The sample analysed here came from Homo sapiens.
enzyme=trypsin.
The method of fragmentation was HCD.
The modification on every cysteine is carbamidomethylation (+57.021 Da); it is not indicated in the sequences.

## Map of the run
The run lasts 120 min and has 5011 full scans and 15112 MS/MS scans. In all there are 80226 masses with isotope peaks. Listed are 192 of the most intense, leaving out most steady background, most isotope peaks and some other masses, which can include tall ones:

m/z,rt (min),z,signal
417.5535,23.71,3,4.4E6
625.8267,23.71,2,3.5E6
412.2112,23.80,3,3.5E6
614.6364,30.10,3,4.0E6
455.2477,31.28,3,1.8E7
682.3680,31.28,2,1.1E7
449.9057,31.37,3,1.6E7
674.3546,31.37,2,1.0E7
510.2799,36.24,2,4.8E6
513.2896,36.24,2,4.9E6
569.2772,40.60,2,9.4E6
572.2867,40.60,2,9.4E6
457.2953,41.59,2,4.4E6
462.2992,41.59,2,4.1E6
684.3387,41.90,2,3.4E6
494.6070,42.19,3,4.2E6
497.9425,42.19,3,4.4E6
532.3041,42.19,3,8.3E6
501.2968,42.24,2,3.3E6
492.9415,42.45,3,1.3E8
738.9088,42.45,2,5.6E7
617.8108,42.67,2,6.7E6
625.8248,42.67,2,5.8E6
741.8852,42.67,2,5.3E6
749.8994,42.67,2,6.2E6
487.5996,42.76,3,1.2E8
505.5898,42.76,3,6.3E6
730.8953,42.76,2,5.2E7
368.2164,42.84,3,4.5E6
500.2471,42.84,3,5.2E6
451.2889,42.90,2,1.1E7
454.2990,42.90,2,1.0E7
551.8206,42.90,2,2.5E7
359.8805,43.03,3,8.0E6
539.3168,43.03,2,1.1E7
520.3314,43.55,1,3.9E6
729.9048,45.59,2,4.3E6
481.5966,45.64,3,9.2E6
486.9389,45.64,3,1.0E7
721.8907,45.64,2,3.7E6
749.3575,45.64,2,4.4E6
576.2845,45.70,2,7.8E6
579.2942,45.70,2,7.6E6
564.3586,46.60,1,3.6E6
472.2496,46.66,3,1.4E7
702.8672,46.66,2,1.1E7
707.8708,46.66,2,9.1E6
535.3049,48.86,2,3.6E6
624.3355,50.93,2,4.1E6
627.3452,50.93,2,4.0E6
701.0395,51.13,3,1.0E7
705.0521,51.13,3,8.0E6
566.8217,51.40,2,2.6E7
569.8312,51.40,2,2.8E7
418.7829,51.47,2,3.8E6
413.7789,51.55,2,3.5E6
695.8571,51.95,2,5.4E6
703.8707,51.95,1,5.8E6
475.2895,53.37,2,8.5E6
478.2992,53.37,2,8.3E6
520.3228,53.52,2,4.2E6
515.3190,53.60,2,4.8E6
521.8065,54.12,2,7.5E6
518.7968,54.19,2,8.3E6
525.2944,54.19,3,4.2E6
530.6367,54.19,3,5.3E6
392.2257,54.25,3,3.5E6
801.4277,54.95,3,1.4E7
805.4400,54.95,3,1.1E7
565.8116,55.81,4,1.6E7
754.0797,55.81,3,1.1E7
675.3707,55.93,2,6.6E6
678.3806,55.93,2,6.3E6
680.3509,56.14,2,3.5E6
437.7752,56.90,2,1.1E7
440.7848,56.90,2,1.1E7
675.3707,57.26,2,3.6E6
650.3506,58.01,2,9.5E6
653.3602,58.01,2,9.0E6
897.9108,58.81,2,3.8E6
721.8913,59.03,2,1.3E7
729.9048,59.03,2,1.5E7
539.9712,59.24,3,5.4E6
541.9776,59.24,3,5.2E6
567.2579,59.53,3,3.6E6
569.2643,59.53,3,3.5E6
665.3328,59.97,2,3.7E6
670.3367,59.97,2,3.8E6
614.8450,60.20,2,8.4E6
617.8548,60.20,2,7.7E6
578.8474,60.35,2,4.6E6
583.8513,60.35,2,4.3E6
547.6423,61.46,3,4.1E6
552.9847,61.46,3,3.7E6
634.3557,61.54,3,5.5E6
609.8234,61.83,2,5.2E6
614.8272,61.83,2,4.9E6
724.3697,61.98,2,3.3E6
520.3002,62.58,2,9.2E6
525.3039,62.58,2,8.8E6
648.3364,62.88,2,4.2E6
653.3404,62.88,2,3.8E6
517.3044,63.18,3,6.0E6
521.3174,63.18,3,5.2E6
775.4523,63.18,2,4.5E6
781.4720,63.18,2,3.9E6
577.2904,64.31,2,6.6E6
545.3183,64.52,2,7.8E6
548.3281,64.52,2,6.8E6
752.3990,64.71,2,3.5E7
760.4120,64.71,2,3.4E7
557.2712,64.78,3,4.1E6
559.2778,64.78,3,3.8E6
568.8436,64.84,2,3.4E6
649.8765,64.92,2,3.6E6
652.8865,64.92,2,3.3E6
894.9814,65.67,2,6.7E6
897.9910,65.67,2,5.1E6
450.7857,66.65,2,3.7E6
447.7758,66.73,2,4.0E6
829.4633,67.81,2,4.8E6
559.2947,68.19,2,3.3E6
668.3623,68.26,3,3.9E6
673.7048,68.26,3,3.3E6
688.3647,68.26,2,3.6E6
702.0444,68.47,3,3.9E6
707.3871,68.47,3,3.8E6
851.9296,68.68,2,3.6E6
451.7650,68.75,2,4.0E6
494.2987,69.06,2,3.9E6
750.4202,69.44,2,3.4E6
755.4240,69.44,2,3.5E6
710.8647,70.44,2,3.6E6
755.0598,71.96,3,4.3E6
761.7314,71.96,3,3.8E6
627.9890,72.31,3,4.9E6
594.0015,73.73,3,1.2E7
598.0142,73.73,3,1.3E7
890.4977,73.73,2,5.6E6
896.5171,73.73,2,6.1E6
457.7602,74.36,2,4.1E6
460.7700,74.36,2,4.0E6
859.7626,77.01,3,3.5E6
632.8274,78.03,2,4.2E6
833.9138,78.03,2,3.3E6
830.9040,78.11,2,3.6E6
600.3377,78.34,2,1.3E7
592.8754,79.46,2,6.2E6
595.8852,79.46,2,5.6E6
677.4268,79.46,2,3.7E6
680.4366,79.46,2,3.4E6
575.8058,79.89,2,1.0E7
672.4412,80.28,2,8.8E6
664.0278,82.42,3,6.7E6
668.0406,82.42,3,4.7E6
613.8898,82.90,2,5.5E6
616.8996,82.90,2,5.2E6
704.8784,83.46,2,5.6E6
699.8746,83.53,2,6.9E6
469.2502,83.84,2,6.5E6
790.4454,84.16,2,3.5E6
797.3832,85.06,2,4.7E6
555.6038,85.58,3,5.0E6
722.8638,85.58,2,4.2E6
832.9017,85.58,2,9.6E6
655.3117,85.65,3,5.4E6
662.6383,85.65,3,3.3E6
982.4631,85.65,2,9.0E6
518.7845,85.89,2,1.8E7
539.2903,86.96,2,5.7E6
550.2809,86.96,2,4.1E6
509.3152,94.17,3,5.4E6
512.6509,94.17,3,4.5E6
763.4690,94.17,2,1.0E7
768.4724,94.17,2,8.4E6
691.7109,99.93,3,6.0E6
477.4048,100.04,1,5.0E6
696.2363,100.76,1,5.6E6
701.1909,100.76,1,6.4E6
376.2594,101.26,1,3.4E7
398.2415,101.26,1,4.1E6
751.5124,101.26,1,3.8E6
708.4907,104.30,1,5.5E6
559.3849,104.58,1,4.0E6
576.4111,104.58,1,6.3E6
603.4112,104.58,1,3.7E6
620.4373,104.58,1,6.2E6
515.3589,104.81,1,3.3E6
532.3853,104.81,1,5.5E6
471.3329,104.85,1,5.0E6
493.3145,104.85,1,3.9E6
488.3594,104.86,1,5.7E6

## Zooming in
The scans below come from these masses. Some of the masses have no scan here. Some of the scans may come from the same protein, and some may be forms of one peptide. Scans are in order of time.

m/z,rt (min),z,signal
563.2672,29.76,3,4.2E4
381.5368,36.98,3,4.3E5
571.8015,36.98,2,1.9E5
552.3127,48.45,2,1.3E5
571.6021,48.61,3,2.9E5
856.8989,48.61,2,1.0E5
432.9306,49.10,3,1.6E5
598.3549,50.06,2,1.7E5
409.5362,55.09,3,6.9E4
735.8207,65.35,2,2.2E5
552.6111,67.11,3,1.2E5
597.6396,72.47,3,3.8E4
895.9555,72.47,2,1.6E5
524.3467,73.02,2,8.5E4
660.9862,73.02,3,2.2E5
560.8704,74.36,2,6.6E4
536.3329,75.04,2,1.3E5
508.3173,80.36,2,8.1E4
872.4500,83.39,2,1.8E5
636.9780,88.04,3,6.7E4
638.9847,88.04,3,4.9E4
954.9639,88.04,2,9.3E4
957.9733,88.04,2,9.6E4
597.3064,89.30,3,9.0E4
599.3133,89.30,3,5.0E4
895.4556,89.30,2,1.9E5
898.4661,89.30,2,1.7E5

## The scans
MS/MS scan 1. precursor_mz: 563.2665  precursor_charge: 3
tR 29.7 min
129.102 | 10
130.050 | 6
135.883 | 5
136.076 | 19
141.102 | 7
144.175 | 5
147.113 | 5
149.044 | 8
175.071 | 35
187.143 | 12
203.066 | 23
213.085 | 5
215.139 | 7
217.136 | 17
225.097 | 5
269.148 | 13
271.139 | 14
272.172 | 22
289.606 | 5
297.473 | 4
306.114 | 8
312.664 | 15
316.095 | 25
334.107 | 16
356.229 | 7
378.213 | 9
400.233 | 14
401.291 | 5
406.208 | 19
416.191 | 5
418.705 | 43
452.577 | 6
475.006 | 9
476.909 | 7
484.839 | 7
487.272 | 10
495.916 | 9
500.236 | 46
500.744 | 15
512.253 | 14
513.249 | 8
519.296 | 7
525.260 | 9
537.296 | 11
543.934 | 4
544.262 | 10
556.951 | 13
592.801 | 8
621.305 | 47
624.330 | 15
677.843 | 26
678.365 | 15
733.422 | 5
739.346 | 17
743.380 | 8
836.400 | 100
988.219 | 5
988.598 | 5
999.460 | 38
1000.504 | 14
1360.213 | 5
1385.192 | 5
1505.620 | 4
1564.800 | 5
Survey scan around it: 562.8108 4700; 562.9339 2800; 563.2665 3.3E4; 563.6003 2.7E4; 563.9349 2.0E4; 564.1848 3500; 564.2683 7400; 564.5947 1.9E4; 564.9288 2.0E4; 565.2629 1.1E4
Possible peptides:
1. DSMLK[GG]YPDSHQPR, probability 0.99
From: HCLS1-associated protein X-1 (HAX1, O00165)
Explained peaks:
136.076  Y immonium
175.071  a2
203.066  b2
213.085  internal PD
225.097  internal SH
269.148  y4(2+)
272.172  y2
306.114  a3
312.664  y5(2+)
316.095  b3-H2O
334.107  b3
356.229  internal LK[GG]
378.213  internal K[GG]Y-CO
400.233  y3
406.208  internal K[GG]Y
418.705  y7(2+)
487.272  internal MLK[GG]
495.916  y11(3+)
500.236  y8(2+)
500.744  y8(2+) isotope
519.296  internal LK[GG]Y
621.305  y9(2+)
677.843  y10(2+)
739.346  y6
836.400  y7
999.460  y8

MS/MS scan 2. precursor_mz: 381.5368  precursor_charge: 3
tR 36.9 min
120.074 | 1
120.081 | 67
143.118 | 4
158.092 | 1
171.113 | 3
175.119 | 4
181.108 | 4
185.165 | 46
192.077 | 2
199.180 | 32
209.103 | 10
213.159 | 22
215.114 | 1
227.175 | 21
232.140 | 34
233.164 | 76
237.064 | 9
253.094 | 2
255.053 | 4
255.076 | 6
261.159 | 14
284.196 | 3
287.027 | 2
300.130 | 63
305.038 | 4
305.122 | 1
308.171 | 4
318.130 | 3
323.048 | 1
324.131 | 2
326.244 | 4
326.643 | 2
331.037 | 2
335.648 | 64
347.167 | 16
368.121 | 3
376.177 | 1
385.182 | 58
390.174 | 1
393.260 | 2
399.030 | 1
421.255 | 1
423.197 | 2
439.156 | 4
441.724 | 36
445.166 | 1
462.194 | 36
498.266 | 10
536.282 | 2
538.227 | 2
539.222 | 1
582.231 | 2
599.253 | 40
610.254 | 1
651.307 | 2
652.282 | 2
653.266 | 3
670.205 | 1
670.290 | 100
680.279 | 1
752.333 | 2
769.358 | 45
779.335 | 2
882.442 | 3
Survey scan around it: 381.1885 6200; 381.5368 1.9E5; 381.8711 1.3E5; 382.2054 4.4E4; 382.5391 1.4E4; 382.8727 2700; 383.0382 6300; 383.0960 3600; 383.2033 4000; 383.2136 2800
Possible peptides:
1. FLIVAHDDGR, probability 0.99
From: Fascin (FSCN1, Q16658)
Explained peaks:
120.081  F immonium
143.118  internal VA-CO
158.092  y1-NH3
171.113  internal VA
175.119  y1
181.108  internal AH-CO
185.165  internal IV-CO
199.180  internal LI-CO
209.103  internal AH
213.159  internal IV
215.114  y2-NH3
227.175  internal LI
232.140  y2
233.164  a2
253.094  internal HD
261.159  b2
284.196  internal IVA
300.130  y5(2+)
308.171  internal VAH
324.131  internal AHD
326.244  internal LIV
326.643  y6-H2O(2+)
335.648  y6(2+)
347.167  y3
368.121  internal HDD
376.177  y7-H2O(2+)
385.182  y7(2+)
421.255  internal IVAH
423.197  internal VAHD
439.156  internal AHDD
441.724  y8(2+)
445.166  y4-NH3
462.194  y4
498.266  y9(2+)
582.231  y5-NH3
599.253  y5
652.282  y6-H2O
653.266  y6-NH3
670.290  y6
752.333  y7-NH3
769.358  y7
882.442  y8

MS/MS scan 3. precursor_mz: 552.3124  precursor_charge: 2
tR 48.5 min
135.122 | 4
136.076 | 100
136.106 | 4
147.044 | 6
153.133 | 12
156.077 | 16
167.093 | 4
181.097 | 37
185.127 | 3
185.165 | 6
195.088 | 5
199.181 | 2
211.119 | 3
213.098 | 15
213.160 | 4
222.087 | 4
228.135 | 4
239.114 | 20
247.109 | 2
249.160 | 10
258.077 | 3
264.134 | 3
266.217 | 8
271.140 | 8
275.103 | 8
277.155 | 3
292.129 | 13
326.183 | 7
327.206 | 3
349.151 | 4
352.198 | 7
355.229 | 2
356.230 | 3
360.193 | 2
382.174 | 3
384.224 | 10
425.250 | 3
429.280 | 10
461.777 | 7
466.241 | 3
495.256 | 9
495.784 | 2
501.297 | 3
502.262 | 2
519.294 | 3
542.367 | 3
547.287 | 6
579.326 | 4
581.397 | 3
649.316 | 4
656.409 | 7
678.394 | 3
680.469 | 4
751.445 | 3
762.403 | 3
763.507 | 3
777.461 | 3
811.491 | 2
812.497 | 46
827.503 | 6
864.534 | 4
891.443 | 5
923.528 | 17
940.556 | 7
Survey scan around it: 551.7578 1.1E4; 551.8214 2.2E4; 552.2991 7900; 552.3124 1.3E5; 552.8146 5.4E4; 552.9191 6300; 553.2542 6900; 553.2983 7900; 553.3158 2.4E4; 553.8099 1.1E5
Possible peptides:
1. YQGVNLYIK[Label:13C(6)], probability 0.99
From: Polyadenylate-binding protein 4 (PABPC4, Q13310)
Explained peaks:
135.122  y1-H2O
136.076  Y immonium
136.106  y1-NH3
153.133  y1
228.135  internal NL
249.160  internal LY-CO
264.134  a2
266.217  y2
271.140  internal GVN
275.103  b2-NH3
277.155  internal LY
292.129  b2
327.206  internal VNL
349.151  b3
384.224  internal GVNL
429.280  y3
542.367  y4
656.409  y5
812.497  y7
923.528  y8-NH3
940.556  y8

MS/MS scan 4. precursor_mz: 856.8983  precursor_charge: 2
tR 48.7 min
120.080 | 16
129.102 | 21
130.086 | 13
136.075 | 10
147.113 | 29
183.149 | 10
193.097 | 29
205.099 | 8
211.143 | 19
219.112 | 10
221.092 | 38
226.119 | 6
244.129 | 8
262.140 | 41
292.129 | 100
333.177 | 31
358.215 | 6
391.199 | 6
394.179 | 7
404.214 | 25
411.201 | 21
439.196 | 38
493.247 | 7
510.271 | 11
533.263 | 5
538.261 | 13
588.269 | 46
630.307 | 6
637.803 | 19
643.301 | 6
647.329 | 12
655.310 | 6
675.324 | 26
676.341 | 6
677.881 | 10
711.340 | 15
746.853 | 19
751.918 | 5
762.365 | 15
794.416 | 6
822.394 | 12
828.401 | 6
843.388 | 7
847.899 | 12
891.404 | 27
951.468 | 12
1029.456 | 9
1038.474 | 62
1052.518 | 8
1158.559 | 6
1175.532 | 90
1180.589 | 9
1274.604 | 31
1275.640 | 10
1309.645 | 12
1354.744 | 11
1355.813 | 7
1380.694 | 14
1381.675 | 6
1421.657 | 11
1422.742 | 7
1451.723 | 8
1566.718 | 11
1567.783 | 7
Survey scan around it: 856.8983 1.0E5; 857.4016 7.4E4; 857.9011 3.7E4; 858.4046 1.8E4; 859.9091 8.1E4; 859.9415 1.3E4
Possible peptides:
1. GYAFVHFETQEAADK, probability 0.99
From: Polyadenylate-binding protein 4 (PABPC4, Q13310)
Explained peaks:
120.080  F immonium
129.102  y1-H2O
130.086  y1-NH3
136.075  Y immonium
147.113  y1
193.097  a2
219.112  internal AF
221.092  b2
244.129  y2-H2O
262.140  y2
292.129  b3
333.177  y3
404.214  y4
411.201  a4
439.196  b4
510.271  a5
533.263  y5
538.261  b5
588.269  y10(2+)
637.803  y11(2+)
643.301  y6-H2O
647.329  a6
675.324  b6
711.340  y12(2+)
746.853  y13(2+)
762.365  y7
822.394  b7
847.899  precursor-H2O(2+)
891.404  y8
1038.474  y9
1175.532  y10
1274.604  y11
1421.657  y12

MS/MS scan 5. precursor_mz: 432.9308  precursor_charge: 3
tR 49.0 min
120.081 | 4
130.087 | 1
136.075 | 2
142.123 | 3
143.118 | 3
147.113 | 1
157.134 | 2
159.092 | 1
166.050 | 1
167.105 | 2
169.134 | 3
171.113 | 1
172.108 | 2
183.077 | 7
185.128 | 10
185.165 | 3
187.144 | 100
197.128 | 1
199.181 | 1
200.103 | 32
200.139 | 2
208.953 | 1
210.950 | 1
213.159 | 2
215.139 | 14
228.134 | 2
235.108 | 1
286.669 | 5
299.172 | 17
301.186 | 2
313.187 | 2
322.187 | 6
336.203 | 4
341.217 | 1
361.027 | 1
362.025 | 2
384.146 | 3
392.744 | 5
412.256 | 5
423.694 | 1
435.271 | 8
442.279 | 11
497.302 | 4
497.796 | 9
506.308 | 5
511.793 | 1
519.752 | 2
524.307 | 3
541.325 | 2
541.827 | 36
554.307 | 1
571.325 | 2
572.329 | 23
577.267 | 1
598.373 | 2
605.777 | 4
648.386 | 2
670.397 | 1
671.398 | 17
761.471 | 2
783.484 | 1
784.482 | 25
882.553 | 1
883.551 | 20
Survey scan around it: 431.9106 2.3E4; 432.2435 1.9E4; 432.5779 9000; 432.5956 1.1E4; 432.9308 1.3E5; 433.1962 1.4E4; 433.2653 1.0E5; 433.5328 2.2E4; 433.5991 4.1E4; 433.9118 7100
Possible peptides:
1. TIAQVLVHLHR[Label:13C(6)15N(4)], probability 0.99
From: Gamma-soluble NSF attachment protein (NAPG, Q99747)
Explained peaks:
172.108  internal AQ-CO
185.128  y1
185.165  internal VL-CO
187.144  a2
197.128  b2-H2O
200.103  internal AQ
200.139  internal QV-CO
213.159  internal VL
215.139  b2
228.134  internal QV
286.669  y4(2+)
299.172  internal AQV
313.187  internal IAQ
322.187  y2
336.203  y5(2+)
341.217  internal QVL
392.744  y6(2+)
412.256  internal IAQV
435.271  y3
442.279  y7(2+)
497.796  y8-NH3(2+)
506.308  y8(2+)
541.827  y9(2+)
572.329  y4
598.373  y10(2+)
671.398  y5
784.482  y6
883.551  y7

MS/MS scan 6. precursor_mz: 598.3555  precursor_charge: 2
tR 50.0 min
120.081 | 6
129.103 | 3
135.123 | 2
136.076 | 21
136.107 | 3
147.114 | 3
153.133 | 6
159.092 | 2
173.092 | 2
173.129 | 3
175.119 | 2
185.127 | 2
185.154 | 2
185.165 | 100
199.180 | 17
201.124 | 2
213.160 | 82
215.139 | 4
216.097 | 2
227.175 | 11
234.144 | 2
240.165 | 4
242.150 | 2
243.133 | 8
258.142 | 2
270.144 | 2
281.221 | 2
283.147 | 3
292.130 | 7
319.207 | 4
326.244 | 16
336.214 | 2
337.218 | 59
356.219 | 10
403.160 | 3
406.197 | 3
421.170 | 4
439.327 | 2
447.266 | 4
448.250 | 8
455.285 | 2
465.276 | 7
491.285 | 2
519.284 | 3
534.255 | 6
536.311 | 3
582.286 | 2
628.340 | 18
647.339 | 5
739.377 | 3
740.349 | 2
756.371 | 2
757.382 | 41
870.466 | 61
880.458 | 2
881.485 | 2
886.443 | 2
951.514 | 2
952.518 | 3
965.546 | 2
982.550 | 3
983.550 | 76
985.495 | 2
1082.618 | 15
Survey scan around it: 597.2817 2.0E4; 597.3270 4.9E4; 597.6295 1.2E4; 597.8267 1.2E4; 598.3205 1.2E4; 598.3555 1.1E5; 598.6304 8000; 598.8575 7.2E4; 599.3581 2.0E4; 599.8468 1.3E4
Possible peptides:
1. IVILEYQPSK[Label:13C(6)], probability 0.99
From: Splicing factor 3B subunit 3 (SF3B3, Q15393)
Explained peaks:
135.123  y1-H2O
136.076  Y immonium
136.107  y1-NH3
153.133  y1
185.165  a2
199.180  internal IL-CO
213.160  b2
215.139  internal LE-CO
227.175  internal IL
240.165  y2
243.133  internal LE
292.130  internal YQ
319.207  y3-H2O
326.244  b3
337.218  y3
356.219  internal ILE
403.160  internal EYQ-H2O
406.197  internal LEY
421.170  internal EYQ
439.327  b4
447.266  y4-H2O
448.250  y4-NH3
455.285  internal VILE
465.276  y4
519.284  internal ILEY
534.255  internal LEYQ
628.340  y5
739.377  y6-H2O
740.349  y6-NH3
757.382  y6
870.466  y7
965.546  y8-H2O
983.550  y8
1082.618  y9

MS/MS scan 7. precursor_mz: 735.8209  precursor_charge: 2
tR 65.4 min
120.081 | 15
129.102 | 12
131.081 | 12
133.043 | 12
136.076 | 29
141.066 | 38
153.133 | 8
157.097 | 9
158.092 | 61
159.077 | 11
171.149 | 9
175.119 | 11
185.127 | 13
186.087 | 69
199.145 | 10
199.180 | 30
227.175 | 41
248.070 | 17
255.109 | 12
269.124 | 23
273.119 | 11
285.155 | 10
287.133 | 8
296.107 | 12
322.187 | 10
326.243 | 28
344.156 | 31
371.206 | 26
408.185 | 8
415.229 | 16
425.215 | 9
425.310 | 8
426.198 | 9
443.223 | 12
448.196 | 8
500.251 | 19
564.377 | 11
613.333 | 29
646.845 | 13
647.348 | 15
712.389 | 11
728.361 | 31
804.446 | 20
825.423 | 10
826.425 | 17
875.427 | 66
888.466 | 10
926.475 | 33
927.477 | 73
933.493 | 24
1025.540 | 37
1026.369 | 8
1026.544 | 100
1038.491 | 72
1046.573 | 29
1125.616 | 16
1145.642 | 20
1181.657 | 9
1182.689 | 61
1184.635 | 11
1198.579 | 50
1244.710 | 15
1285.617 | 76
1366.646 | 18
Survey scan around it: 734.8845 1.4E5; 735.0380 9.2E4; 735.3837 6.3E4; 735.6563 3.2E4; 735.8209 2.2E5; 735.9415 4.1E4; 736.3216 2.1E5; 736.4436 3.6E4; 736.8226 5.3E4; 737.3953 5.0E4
Possible peptides:
1. NASCYFDIEWR[Label:13C(6)15N(4)], probability 0.99
From: Fascin (FSCN1, Q16658)
Explained peaks:
120.081  F immonium
133.043  C(cam) immonium
136.076  Y immonium
158.092  a2
185.127  y1
186.087  b2
255.109  b3-H2O
273.119  b3
371.206  y2
500.251  y3
613.333  y4
728.361  y5
875.427  y6
1038.491  y7

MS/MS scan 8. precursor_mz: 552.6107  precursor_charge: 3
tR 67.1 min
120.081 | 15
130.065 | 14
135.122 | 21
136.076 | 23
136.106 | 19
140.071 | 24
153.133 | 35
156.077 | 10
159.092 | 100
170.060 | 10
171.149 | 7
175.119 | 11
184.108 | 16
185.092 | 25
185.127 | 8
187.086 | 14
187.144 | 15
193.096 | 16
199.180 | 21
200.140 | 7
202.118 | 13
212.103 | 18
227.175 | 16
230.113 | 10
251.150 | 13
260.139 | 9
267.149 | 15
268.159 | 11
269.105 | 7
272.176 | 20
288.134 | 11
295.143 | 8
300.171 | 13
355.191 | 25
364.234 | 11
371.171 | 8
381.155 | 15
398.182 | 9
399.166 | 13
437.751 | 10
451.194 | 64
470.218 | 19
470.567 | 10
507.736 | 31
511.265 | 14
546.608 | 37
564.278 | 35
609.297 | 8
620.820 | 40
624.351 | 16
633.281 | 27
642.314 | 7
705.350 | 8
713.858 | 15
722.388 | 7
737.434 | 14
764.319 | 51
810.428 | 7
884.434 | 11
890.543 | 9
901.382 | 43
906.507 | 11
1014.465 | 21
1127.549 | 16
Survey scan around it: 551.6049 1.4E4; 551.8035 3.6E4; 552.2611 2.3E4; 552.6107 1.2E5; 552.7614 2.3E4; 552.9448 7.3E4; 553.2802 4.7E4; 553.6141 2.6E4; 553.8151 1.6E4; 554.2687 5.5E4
Possible peptides:
1. QTWLLLHMYDSDK[Label:13C(6)], probability 0.99
From: Protein cholesin (CHLSN, Q9BRJ6)
Explained peaks:
135.122  y1-H2O
136.076  Y immonium
136.106  y1-NH3
153.133  y1
159.092  W immonium
199.180  internal LL-CO
202.118  a2
212.103  b2-H2O
227.175  internal LL
230.113  b2
251.150  internal LH
260.139  internal TW-CO
268.159  y2
269.105  internal HM
272.176  internal WL-CO
288.134  internal TW
300.171  internal WL
355.191  y3
364.234  internal LLH
398.182  b3-H2O
399.166  b3-NH3
437.751  b7-H2O(2+)
451.194  y7(2+)
470.218  y4
507.736  y8(2+)
511.265  b4-H2O
546.608  precursor-H2O(3+)
564.278  y9(2+)
620.820  y10(2+)
624.351  b5-H2O
633.281  y5
642.314  b10-H2O(2+)
705.350  y11-NH3(2+)
713.858  y11(2+)
737.434  b6-H2O
764.319  y6
901.382  y7
1014.465  y8
1127.549  y9

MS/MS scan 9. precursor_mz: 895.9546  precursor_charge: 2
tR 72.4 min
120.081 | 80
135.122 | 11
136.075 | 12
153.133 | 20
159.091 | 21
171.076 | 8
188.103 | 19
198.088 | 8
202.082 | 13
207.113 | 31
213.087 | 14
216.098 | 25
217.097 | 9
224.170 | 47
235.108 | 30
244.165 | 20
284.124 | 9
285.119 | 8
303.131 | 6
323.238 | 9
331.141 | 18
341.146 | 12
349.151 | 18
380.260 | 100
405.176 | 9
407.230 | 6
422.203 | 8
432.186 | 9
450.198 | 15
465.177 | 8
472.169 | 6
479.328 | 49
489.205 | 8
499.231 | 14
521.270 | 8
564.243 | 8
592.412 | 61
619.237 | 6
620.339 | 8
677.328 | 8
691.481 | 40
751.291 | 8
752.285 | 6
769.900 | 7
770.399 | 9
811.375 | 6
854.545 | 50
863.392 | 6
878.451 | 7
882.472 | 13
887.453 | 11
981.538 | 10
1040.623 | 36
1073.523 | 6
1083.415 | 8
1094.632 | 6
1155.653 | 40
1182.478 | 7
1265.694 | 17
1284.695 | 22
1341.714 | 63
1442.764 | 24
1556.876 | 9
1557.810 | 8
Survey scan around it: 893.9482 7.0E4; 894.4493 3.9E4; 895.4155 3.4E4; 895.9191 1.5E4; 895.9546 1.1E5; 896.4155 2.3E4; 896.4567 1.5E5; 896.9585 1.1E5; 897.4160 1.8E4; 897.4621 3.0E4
Possible peptides:
1. FSNTGEDWYVLVGVAK[Label:13C(6)], probability 0.99
From: Splicing factor 3B subunit 3 (SF3B3, Q15393)
Explained peaks:
120.081  F immonium
135.122  y1-H2O
136.075  Y immonium
153.133  y1
159.091  W immonium
188.103  internal NT-CO
198.088  internal NT-H2O
202.082  internal SN
207.113  a2
216.098  internal NT
217.097  b2-H2O
224.170  y2
235.108  b2
285.119  internal SNT-H2O
303.131  internal SNT
323.238  y3
331.141  b3-H2O
349.151  b3
380.260  y4
422.203  a4
432.186  b4-H2O
450.198  b4
465.177  internal DWY
479.328  y5
489.205  b5-H2O
564.243  internal DWYV
592.412  y6
619.237  b6-NH3
691.481  y7
751.291  b7
752.285  b7 isotope
769.900  y14-H2O(2+)
770.399  y14-NH3(2+)
854.545  y8
1040.623  y9
1083.415  b9-NH3
1155.653  y10
1182.478  b10-NH3
1284.695  y11
1341.714  y12
1442.764  y13

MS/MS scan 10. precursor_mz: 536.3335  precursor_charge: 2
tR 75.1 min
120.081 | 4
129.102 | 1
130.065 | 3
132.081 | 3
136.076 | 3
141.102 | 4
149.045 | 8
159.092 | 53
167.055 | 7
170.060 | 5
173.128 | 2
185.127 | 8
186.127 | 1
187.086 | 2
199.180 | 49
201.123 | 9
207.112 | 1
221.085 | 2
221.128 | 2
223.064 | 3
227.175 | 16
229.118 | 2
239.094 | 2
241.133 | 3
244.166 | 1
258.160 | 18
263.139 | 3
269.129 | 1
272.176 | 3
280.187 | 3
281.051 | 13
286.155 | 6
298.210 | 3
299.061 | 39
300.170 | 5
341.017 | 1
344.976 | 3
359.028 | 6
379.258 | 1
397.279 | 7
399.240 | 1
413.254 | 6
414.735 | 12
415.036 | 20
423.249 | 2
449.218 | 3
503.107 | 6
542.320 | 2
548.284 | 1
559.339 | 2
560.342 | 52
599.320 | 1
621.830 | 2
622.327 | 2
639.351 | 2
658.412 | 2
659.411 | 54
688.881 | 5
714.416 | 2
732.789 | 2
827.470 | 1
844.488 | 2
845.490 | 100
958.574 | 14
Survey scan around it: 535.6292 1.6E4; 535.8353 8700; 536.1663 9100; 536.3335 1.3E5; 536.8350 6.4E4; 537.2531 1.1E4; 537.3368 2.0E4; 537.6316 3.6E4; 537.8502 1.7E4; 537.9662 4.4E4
Possible peptides:
1. LLWVYVIR[Label:13C(6)15N(4)], probability 0.99
From: Protein furry homolog-like (FRYL, O94915)
Explained peaks:
136.076  Y immonium
159.092  W immonium
185.127  y1
186.127  y1 isotope
199.180  a2
227.175  b2
258.160  internal WV-CO
263.139  internal VY
272.176  internal LW-CO
286.155  internal WV
298.210  y2
300.170  internal LW
397.279  y3
399.240  internal LWV
413.254  b3
414.735  y6-NH3(2+)
423.249  y6(2+)
449.218  internal WVY
548.284  internal WVYV
560.342  y4
659.411  y5
845.490  y6
958.574  y7

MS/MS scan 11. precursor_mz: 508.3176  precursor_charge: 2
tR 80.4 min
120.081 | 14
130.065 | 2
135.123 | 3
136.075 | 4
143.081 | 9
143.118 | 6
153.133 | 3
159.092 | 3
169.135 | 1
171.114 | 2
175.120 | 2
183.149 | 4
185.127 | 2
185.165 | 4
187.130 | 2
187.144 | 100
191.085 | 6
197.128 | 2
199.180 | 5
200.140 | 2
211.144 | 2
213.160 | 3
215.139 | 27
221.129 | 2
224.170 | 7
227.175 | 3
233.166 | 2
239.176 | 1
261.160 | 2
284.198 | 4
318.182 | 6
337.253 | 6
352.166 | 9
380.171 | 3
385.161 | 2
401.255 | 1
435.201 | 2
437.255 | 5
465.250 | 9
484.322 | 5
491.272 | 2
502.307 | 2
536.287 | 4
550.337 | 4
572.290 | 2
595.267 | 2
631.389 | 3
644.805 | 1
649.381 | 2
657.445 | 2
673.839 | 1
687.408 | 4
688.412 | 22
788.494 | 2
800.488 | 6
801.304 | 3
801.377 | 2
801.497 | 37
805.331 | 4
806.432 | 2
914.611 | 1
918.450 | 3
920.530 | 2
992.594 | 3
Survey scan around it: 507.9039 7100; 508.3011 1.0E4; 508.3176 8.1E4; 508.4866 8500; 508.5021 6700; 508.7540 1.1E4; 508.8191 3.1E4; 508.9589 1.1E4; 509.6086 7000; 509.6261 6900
Possible peptides:
1. TLLGFFLAK[Label:13C(6)], probability 0.99
From: DNA polymerase alpha catalytic subunit (POLA1, P09884)
Explained peaks:
120.081  F immonium
135.123  y1-H2O
143.118  internal LG-CO
153.133  y1
171.114  internal LG
185.127  internal LA
187.144  a2
197.128  b2-H2O
199.180  internal LL-CO
215.139  b2
224.170  y2
227.175  internal LL
233.166  internal FL-CO
261.160  internal FL
284.198  internal LLG
318.182  internal LGF
337.253  y3
352.166  internal GFF
401.255  y7(2+)
465.250  internal LGFF
484.322  y4
631.389  y5
688.412  y6
801.497  y7

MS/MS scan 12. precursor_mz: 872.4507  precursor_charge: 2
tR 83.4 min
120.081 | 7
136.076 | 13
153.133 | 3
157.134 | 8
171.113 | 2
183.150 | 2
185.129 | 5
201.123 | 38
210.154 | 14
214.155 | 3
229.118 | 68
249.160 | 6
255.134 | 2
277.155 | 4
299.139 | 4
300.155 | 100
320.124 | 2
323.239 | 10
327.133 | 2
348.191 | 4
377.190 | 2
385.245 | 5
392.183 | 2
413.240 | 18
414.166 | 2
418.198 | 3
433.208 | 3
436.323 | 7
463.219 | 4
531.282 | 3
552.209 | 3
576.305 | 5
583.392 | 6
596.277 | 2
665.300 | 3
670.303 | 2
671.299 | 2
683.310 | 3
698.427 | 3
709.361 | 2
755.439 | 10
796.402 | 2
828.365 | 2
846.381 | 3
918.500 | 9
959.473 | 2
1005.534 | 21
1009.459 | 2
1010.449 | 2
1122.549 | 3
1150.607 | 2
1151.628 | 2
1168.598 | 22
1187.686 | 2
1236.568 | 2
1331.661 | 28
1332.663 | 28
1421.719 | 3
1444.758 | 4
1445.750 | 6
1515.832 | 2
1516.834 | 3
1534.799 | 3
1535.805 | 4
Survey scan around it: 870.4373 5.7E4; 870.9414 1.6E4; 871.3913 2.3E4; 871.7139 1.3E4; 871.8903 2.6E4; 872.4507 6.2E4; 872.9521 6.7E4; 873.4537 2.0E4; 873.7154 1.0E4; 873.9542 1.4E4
Possible peptides:
1. DLAIYYSYGDFLLGK[Label:13C(6)], probability 0.99
From: 28S rRNA (cytosine(4447)-C(5))-methyltransferase (NOP2, P46087)
Explained peaks:
120.081  F immonium
136.076  Y immonium
153.133  y1
157.134  internal LA-CO
171.113  internal LG
185.129  internal LA
201.123  a2
210.154  y2
229.118  b2
249.160  internal IY-CO
277.155  internal IY
299.139  internal YY-CO
300.155  b3
320.124  internal GDF
323.239  y3
327.133  internal YY
348.191  internal AIY
385.245  a4
413.240  b4
414.166  internal YYS
433.208  internal GDFL
436.323  y4
576.305  b5
583.392  y5
755.439  y7
918.500  y8
1005.534  y9
1168.598  y10
1331.661  y11
1332.663  y11 isotope
1444.758  y12
1445.750  y12 isotope

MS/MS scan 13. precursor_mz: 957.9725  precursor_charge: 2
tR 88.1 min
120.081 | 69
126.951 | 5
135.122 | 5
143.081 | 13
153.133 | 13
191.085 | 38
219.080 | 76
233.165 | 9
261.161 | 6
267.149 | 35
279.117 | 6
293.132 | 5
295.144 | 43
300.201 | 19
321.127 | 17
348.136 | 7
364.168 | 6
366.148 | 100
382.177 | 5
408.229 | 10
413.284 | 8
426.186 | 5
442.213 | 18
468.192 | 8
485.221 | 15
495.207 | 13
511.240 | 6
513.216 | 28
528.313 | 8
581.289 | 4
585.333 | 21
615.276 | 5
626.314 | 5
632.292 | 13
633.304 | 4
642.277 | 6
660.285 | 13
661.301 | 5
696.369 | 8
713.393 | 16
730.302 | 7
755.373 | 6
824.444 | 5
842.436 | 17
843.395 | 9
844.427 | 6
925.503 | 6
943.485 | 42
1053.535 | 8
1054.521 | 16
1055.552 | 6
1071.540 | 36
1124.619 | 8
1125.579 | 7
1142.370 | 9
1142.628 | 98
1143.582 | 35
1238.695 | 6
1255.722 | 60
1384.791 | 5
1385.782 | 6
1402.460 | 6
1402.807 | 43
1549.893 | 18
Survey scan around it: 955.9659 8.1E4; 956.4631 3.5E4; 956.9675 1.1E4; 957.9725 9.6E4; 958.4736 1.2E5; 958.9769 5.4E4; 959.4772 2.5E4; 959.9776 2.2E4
Possible peptides:
1. SMFFFLAQTEQGDIFK[Label:13C(6)], probability 0.99
From: Splicing factor 3B subunit 3 (SF3B3, Q15393)
Explained peaks:
120.081  F immonium
135.122  y1-H2O
153.133  y1
191.085  a2
219.080  b2
233.165  internal FL-CO
261.161  internal FL
267.149  internal FF-CO
279.117  internal MF
295.144  internal FF
300.201  y2
348.136  b3-H2O
366.148  b3
408.229  internal FFL
413.284  y3
426.186  internal MFF
442.213  internal FFF
485.221  a4
495.207  b4-H2O
513.216  b4
528.313  y4
585.333  y5
632.292  a5
633.304  a5 isotope
642.277  b5-H2O
660.285  b5
696.369  y6-NH3
713.393  y6
842.436  y7
943.485  y8
1053.535  y9-H2O
1054.521  y9-NH3
1071.540  y9

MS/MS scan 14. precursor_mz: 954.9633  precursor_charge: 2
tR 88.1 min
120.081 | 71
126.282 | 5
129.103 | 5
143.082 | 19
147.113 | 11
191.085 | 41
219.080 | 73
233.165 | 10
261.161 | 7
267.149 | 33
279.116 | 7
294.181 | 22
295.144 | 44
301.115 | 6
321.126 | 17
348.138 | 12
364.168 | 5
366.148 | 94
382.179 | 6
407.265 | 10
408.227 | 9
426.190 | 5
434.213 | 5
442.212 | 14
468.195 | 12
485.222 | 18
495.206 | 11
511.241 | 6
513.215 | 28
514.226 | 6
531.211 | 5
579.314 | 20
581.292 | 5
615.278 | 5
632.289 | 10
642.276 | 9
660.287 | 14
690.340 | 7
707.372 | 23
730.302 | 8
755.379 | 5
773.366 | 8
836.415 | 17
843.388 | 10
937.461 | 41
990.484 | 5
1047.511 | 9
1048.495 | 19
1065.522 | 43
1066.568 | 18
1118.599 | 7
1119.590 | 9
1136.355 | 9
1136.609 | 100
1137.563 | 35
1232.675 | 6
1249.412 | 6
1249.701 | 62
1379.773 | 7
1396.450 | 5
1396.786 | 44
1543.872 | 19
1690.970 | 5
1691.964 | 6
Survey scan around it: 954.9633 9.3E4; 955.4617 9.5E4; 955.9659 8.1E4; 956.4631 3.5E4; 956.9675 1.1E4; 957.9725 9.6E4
Compared with scan 13, the neutral mass is about 6.02 Da lighter. Shared peaks include scan 13's b2, b3, b4 and b5. Shifted by that mass: scan 13's y1 to 147.113, y2 to 294.181, y3 to 407.265, y5 to 579.314, y6 to 707.372.
Possible peptides:
1. SMFFFLAQTEQGDIFK, probability 0.99
From: Splicing factor 3B subunit 3 (SF3B3, Q15393)
Explained peaks:
120.081  F immonium
129.103  y1-H2O
147.113  y1
191.085  a2
219.080  b2
233.165  internal FL-CO
261.161  internal FL
267.149  internal FF-CO
279.116  internal MF
294.181  y2
295.144  internal FF
301.115  internal QGD
348.138  b3-H2O
366.148  b3
407.265  y3
408.227  internal FFL
426.190  internal MFF
442.212  internal FFF
485.222  a4
495.206  b4-H2O
513.215  b4
514.226  b4 isotope
579.314  y5
632.289  a5
642.276  b5-H2O
660.287  b5
690.340  y6-NH3
707.372  y6
773.366  b6
836.415  y7
937.461  y8
1047.511  y9-H2O
1048.495  y9-NH3
1065.522  y9

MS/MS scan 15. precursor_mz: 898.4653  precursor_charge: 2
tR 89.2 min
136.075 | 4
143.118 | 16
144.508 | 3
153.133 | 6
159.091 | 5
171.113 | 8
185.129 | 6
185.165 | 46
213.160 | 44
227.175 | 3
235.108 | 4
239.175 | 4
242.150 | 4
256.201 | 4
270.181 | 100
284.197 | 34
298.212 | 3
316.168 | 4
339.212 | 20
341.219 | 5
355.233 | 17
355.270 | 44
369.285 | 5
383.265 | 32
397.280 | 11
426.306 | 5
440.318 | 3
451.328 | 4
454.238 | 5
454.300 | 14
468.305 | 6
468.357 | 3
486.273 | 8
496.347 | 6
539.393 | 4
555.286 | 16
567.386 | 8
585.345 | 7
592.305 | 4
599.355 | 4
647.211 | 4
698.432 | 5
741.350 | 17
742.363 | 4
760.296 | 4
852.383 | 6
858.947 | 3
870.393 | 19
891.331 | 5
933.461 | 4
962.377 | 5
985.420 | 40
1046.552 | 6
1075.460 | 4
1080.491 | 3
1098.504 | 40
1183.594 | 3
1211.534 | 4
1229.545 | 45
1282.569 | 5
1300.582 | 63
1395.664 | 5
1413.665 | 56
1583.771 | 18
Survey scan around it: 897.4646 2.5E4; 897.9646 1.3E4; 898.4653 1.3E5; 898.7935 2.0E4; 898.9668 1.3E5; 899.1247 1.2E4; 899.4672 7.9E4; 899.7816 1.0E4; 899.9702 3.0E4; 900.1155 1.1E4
Possible peptides:
1. VLGILAMIDEGETDWK[Label:13C(6)], probability 0.99
From: Inorganic pyrophosphatase (PPA1, Q15181)
Explained peaks:
143.118  internal LG-CO
153.133  y1
159.091  W immonium
171.113  internal LG
185.129  internal LA
185.165  a2
213.160  b2
227.175  internal IL
270.181  b3
284.197  internal LGI
298.212  internal ILA
316.168  internal LAM
339.212  y2
355.233  internal GILA
355.270  a4
383.265  b4
397.280  internal LGIL
454.238  y3
468.357  a5
496.347  b5
539.393  a6
555.286  y4
567.386  b6
698.432  b7
741.350  y6
742.363  y6 isotope
852.383  y7-H2O
870.393  y7
985.420  y8
1080.491  y9-H2O
1098.504  y9
1211.534  y10-H2O
1229.545  y10
1282.569  y11-H2O
1300.582  y11
1395.664  y12-H2O
1413.665  y12
1583.771  y14

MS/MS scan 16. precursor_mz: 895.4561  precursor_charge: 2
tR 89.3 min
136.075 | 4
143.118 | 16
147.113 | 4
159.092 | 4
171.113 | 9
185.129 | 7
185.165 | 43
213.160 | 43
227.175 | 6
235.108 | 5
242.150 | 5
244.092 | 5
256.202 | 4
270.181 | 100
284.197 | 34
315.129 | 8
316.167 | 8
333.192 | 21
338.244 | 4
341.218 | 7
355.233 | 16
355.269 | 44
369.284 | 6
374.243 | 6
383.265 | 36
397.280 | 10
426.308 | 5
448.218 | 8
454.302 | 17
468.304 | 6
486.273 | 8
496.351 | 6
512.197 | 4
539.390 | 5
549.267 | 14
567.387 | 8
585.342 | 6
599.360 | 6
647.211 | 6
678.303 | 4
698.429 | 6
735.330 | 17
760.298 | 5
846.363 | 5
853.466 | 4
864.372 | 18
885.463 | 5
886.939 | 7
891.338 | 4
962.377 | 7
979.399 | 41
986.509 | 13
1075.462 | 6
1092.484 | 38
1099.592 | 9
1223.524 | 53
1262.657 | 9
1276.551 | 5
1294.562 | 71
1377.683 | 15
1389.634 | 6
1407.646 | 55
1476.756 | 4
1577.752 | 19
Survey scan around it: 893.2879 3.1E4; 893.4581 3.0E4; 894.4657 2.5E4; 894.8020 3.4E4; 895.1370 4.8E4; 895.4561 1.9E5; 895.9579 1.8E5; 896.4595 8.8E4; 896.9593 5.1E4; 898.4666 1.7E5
Relative to scan 15, the neutral mass is about 6.02 Da lighter. The peaks in common include scan 15's b2, b3, b4, b5, b6 and b7. Moved by the same mass: that scan's y1 to 147.113, y2 to 333.192, y3 to 448.218, y4 to 549.267, y6 to 735.330.
Possible peptides:
1. VLGILAMIDEGETDWK, probability 0.99
From: Inorganic pyrophosphatase (PPA1, Q15181)
Explained peaks:
143.118  internal LG-CO
147.113  y1
159.092  W immonium
171.113  internal LG
185.129  internal LA
185.165  a2
213.160  b2
227.175  internal IL
270.181  b3
284.197  internal LGI
316.167  y2-NH3
333.192  y2
355.233  internal GILA
355.269  a4
383.265  b4
397.280  internal LGIL
448.218  y3
496.351  b5
539.390  a6
549.267  y4
567.387  b6
678.303  y5
698.429  b7
735.330  y6
846.363  y7-H2O
864.372  y7
886.939  precursor-NH3(2+)
962.377  y8-NH3
979.399  y8
1075.462  y9-NH3
1092.484  y9
1223.524  y10
1276.551  y11-H2O
1294.562  y11
1389.634  y12-H2O
1407.646  y12
1577.752  y14

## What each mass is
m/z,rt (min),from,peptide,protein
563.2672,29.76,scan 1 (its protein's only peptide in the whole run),DSMLK[GG]YPDSHQPR,HAX1 (rests on one peptide)
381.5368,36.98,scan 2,FLIVAHDDGR,FSCN1
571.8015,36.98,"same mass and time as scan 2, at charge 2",FLIVAHDDGR,FSCN1
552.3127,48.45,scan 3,YQGVNLYIK[Label:13C(6)],PABPC4
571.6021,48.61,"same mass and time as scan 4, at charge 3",GYAFVHFETQEAADK,PABPC4
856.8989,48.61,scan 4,GYAFVHFETQEAADK,PABPC4
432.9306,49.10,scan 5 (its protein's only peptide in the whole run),TIAQVLVHLHR[Label:13C(6)15N(4)],NAPG (rests on one peptide)
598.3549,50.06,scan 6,IVILEYQPSK[Label:13C(6)],SF3B3
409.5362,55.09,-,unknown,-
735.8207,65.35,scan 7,NASCYFDIEWR[Label:13C(6)15N(4)],FSCN1
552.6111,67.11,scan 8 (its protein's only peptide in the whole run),QTWLLLHMYDSDK[Label:13C(6)],CHLSN (rests on one peptide)
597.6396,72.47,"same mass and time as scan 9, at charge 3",FSNTGEDWYVLVGVAK[Label:13C(6)],SF3B3
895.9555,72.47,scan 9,FSNTGEDWYVLVGVAK[Label:13C(6)],SF3B3
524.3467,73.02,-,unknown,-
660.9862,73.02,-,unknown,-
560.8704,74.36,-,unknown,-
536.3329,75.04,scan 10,LLWVYVIR[Label:13C(6)15N(4)],FRYL
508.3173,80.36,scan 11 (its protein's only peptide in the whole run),TLLGFFLAK[Label:13C(6)],POLA1 (rests on one peptide)
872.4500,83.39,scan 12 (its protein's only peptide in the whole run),DLAIYYSYGDFLLGK[Label:13C(6)],NOP2 (rests on one peptide)
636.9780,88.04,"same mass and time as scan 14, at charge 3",SMFFFLAQTEQGDIFK,SF3B3
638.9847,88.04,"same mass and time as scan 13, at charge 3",SMFFFLAQTEQGDIFK[Label:13C(6)],SF3B3
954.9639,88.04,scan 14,SMFFFLAQTEQGDIFK,SF3B3
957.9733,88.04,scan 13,SMFFFLAQTEQGDIFK[Label:13C(6)],SF3B3
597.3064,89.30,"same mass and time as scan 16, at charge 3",VLGILAMIDEGETDWK,PPA1
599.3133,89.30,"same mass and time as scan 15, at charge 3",VLGILAMIDEGETDWK[Label:13C(6)],PPA1
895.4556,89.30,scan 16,VLGILAMIDEGETDWK,PPA1
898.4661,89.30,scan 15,VLGILAMIDEGETDWK[Label:13C(6)],PPA1

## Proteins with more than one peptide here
- Scans 2 and 7: 2 peptides of Fascin (FSCN1, Q16658). These scans cover residues 91-100 and 331-341 of its 493 residues.
- Scans 3 and 4: 2 peptides of Polyadenylate-binding protein 4 (PABPC4, Q13310). These scans cover residues 139-153 and 291-299 of its 644 residues.
- Scans 6, 9, 13 and 14: 3 peptides of Splicing factor 3B subunit 3 (SF3B3, Q15393). These scans cover residues 87-96, 297-312 and 896-911 of its 1217 residues.